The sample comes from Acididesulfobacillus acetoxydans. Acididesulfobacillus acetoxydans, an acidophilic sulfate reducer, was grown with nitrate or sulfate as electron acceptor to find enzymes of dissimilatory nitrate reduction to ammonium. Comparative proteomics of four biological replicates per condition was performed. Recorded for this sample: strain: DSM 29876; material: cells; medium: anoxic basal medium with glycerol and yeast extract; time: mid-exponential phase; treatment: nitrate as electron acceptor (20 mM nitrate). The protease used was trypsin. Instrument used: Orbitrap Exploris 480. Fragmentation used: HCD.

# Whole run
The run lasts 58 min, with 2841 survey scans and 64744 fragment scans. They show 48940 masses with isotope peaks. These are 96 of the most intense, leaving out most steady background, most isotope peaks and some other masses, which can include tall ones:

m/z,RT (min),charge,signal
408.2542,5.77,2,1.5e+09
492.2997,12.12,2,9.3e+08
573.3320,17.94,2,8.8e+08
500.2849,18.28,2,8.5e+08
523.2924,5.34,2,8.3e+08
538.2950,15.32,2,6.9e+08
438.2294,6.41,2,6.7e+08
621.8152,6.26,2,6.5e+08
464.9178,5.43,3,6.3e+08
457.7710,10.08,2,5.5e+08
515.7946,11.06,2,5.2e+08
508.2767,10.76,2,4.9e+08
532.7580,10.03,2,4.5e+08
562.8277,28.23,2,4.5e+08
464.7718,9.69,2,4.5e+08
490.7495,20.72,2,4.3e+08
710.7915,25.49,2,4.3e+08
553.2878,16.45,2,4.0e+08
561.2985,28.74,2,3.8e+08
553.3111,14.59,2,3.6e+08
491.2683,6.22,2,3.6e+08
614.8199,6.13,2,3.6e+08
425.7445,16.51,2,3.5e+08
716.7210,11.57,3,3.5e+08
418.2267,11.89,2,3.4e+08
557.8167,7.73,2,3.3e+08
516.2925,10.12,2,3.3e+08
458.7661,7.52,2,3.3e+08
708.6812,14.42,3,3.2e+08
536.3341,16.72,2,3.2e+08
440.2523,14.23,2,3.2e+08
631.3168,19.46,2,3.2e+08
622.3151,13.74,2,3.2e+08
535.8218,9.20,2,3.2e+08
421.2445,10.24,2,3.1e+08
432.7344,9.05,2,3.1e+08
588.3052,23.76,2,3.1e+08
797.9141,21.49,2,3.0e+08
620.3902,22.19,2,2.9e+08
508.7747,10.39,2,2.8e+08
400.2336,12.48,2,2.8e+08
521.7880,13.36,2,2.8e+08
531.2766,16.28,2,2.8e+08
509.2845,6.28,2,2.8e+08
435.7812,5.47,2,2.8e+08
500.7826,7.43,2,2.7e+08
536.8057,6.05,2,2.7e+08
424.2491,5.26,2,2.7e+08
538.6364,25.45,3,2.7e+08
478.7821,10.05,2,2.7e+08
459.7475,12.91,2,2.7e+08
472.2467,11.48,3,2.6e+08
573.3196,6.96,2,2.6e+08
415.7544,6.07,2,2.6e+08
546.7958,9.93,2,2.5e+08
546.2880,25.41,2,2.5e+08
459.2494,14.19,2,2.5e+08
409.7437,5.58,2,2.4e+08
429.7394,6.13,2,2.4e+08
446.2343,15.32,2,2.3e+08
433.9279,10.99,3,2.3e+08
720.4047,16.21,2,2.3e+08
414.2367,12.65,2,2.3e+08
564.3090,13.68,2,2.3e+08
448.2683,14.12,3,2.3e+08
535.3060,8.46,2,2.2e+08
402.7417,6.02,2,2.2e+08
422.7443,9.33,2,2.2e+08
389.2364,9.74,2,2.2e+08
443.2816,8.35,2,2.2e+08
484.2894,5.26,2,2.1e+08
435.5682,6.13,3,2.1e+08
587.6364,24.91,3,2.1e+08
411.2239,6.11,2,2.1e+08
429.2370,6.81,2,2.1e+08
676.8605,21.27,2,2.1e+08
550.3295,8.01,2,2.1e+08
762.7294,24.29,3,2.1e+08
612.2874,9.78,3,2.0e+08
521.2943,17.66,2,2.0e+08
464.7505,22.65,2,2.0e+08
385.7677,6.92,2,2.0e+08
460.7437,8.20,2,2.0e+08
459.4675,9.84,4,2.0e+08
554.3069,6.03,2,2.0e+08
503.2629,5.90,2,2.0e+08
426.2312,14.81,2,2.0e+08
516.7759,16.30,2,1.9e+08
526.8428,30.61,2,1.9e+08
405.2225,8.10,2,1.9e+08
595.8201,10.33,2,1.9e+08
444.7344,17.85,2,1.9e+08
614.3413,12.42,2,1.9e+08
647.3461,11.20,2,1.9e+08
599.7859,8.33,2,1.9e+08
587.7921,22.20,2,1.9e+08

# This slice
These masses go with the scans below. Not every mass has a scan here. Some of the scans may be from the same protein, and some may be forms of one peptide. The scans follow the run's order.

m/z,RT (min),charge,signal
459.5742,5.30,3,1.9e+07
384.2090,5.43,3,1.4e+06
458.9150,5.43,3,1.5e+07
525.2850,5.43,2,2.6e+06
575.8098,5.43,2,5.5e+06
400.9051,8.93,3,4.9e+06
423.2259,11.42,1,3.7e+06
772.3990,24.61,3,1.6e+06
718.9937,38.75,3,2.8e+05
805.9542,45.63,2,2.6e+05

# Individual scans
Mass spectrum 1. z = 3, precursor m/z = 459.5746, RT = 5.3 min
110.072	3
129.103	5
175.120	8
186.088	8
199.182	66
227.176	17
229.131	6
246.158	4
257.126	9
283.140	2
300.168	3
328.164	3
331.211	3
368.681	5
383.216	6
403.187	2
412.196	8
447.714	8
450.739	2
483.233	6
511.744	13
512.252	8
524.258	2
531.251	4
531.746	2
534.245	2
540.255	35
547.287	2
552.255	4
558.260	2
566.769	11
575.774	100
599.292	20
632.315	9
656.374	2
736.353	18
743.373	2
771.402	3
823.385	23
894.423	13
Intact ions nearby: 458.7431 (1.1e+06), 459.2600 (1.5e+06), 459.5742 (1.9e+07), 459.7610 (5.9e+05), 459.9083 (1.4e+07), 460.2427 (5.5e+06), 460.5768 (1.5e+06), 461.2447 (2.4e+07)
Candidate sequences:
* LIAGGAASHSEHAR (99%)
Fragment annotation: 110.072 (Imm-H), 175.120 (y1), 186.088 (int(AGG)), 199.182 (a2), 227.176 (b2), 229.131 (y2-NH3), 246.158 (y2), 257.126 (int(AGGA)), 368.681 (y6^2), 383.216 (y3), 403.187 (y7-H2O^2), 412.196 (y7^2), 447.714 (y8^2), 483.233 (y9^2), 511.744 (y10^2), 531.251 (y11-H2O^2), 531.746 (y11-NH3^2), 540.255 (y11^2), 566.769 (y12-H2O^2), 575.774 (y12^2), 599.292 (y5), 632.315 (y13^2), 736.353 (y6), 823.385 (y7), 894.423 (y8)

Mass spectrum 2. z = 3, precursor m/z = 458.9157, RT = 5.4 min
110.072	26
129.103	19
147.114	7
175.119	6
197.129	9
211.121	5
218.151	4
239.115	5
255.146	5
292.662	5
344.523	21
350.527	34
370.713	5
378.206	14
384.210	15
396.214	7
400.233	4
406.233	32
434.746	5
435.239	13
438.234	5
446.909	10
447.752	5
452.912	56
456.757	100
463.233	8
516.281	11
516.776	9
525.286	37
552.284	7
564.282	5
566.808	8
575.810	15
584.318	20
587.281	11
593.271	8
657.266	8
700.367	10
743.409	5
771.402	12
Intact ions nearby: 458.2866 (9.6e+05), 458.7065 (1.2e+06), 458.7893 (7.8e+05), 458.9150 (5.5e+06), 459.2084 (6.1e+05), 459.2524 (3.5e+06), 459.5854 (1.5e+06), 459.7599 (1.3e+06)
Candidate sequences:
* [Glu->pyro-Glu]-ELTHTARPSGAPR (70%)
Fragment annotation: 110.072 (Imm-H), 175.119 (y1), 197.129 (a2), 211.121 (int(TH-CO)), 239.115 (int(TH)), 255.146 (y2-NH3), 292.662 (y6^2), 350.527 (y10^3), 370.713 (y7^2), 384.210 (y11^3), 396.214 (b7^2), 400.233 (y4), 406.233 (y8^2), 435.239 (a4), 447.752 (y9-H2O^2), 452.912 (parent-H2O^3), 456.757 (y9^2), 463.233 (b4), 516.281 (y10-H2O^2), 516.776 (y10-NH3^2), 525.286 (y10^2), 552.284 (b11^2), 564.282 (b5), 566.808 (y11-H2O^2), 575.810 (y11^2), 584.318 (y6)

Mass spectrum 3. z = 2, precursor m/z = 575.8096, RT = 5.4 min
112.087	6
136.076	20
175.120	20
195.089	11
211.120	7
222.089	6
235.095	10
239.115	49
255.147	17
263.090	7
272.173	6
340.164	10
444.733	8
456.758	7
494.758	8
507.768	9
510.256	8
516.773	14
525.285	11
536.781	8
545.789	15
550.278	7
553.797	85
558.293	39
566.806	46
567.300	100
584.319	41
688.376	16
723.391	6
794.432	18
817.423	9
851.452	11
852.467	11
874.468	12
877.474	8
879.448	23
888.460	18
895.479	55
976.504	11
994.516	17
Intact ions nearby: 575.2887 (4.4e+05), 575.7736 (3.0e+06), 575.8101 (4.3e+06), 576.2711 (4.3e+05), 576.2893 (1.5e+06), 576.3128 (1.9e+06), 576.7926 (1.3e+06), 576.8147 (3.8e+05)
Candidate sequences:
* THTARPSGAPR (99%)
Fragment annotation: 112.087 (Imm-R-NH3), 175.120 (y1), 211.120 (a2), 239.115 (b2), 255.147 (y2-NH3), 272.173 (y2), 340.164 (b3), 456.758 (y9^2), 516.773 (y10-NH3^2), 525.285 (y10^2), 550.278 (b5-NH3), 566.806 (parent-H2O^2), 567.300 (b5), 584.319 (y6), 723.391 (y7-NH3), 794.432 (y8-NH3), 851.452 (a9), 879.448 (b9), 895.479 (y9-NH3), 976.504 (b10)

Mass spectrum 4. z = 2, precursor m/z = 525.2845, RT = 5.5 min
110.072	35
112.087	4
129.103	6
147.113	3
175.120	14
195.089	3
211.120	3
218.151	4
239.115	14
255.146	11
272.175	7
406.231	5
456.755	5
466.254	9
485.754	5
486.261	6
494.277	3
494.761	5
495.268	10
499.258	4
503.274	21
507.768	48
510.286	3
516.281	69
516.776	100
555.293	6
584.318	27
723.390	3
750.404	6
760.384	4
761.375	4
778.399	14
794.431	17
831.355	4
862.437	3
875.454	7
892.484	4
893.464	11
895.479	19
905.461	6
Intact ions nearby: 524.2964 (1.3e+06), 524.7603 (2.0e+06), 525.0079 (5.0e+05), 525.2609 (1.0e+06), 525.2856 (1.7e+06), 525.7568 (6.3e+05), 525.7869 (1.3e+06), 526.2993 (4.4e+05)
Against scan 3, the neutral mass is about 101.05 Da lighter. The two peak together, so the shorter may have broken off the longer in the ion source. Shared peaks include that scan's y1, y2, y6 and y9^2. Shifted by that mass: that scan's b3 to 239.115 (b2 here), b5 to 466.254 (b4 here), b9 to 778.399 (b8 here), b10 to 875.454 (b9 here).
Candidate sequences:
* HTARPSGAPR (99%)
Fragment annotation: 110.072 (Imm-H), 112.087 (Imm-R-NH3), 175.120 (y1), 211.120 (a2), 239.115 (b2), 255.146 (y2-NH3), 272.175 (y2), 406.231 (y8^2), 456.755 (y9^2), 466.254 (b4), 516.281 (parent-H2O^2), 516.776 (parent-NH3^2), 584.318 (y6), 723.390 (y7-NH3), 750.404 (a8), 760.384 (b8-H2O), 761.375 (b8-NH3), 778.399 (b8), 794.431 (y8-NH3), 875.454 (b9), 895.479 (y9-NH3)

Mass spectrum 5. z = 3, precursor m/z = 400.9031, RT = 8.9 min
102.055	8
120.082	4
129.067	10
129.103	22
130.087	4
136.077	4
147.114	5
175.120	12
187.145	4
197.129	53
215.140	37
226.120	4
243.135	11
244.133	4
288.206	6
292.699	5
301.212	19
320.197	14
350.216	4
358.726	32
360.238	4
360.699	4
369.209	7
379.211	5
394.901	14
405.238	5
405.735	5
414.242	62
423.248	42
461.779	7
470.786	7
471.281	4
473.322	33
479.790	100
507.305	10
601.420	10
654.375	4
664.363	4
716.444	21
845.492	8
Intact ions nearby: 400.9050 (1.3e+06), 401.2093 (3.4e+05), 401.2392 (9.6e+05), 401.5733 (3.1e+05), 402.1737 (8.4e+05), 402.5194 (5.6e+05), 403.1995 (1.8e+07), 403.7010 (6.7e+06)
Candidate sequences:
* EILEDKGKLR (99%)
Fragment annotation: 102.055 (a1), 175.120 (y1), 215.140 (a2), 243.135 (b2), 288.206 (y2), 292.699 (y5-NH3^2), 301.212 (y5^2), 320.197 (y8^3), 350.216 (y6-NH3^2), 358.726 (y6^2), 394.901 (parent-H2O^3), 414.242 (y7-H2O^2), 423.248 (y7^2), 470.786 (y8-H2O^2), 471.281 (y8-NH3^2), 473.322 (y4), 479.790 (y8^2), 601.420 (y5), 716.444 (y6), 845.492 (y7)

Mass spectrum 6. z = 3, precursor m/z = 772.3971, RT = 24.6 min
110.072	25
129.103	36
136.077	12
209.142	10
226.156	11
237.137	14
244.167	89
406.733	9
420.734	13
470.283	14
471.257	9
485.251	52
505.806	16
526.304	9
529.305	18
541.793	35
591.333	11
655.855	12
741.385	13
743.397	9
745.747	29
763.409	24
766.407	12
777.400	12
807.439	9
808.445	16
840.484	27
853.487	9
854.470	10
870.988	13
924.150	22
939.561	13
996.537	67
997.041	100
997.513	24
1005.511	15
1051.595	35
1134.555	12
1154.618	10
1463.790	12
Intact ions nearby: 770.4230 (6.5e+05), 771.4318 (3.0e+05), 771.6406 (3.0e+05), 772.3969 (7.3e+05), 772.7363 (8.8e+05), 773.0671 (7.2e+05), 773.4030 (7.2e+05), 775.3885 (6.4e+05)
Candidate sequences:
* HVLH[Oxidation]TVHELVEGNAPDYQIK (20%)
* HVLHTVH[Oxidation]ELVEGNAPDYQIK (20%)
The peaks do not settle the modification site.
Fragment annotation under the best match: 110.072 (Imm-H), 129.103 (y1-H2O), 136.077 (Imm-Y), 209.142 (a2), 237.137 (b2), 420.734 (b7^2), 485.251 (b8^2), 541.793 (b9^2), 591.333 (b10^2), 655.855 (b11^2), 741.385 (b13^2), 763.409 (y6), 766.407 (parent-H2O^3), 1005.511 (y9), 1134.555 (y10)

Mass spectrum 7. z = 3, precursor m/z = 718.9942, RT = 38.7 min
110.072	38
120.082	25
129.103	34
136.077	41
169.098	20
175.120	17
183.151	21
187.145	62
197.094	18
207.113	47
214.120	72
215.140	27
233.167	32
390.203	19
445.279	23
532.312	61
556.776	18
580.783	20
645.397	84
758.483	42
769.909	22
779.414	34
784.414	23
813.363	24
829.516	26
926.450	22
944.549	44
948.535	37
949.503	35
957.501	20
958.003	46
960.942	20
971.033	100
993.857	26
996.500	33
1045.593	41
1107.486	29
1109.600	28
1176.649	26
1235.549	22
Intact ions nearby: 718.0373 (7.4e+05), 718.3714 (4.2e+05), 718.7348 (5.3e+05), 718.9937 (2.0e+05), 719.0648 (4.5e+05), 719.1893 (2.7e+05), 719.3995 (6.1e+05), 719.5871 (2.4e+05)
Candidate sequences: none found
Seems to contain ions of: VNPDRPMSVLTDAILSGQLK/3 at m/z 718.73, with 214.120 (b2), 445.279 (y4), 532.312 (y5), 645.397 (y6), 758.483 (y7), 829.516 (y8), 996.500 (b9), 1045.593 (y10)

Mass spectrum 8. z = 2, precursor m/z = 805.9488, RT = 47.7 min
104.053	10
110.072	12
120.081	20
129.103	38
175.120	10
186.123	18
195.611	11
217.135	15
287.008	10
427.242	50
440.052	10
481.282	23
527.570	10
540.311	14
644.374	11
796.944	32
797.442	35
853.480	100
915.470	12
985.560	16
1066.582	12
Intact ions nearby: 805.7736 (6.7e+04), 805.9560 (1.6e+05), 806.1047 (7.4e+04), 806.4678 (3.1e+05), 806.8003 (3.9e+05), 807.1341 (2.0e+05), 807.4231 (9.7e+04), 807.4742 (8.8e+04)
Candidate sequences: no confident match

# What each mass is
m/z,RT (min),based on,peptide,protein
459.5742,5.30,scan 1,LIAGGAASHSEHAR,Carbon monoxide dehydrogenase (A0A8S0WZ83)
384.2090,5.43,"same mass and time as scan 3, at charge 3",THTARPSGAPR,Carbon monoxide dehydrogenase (A0A8S0WZ83)
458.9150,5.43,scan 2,[Glu->pyro-Glu]-ELTHTARPSGAPR (uncertain),"Carbon monoxide dehydrogenase (A0A8S0WZ83), if the peptide is right"
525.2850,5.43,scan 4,HTARPSGAPR,Carbon monoxide dehydrogenase (A0A8S0WZ83)
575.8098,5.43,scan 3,THTARPSGAPR,Carbon monoxide dehydrogenase (A0A8S0WZ83)
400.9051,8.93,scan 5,EILEDKGKLR,nusG
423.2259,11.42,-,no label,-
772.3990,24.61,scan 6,HVLH[Oxidation]TVHELVEGNAPDYQIK (only a guess),"Carbon monoxide dehydrogenase (A0A8S0WZ83), if the peptide is right"
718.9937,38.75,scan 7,no label,-
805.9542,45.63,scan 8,no label,-

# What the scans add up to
- Scans 1, 3 and 4: 3 peptides of Carbon monoxide dehydrogenase (DEACI_1305, A0A8S0WZ83). These scans cover residues 8-18 and 105-118 of its 672 residues. Scans 2 and 6 may belong here too.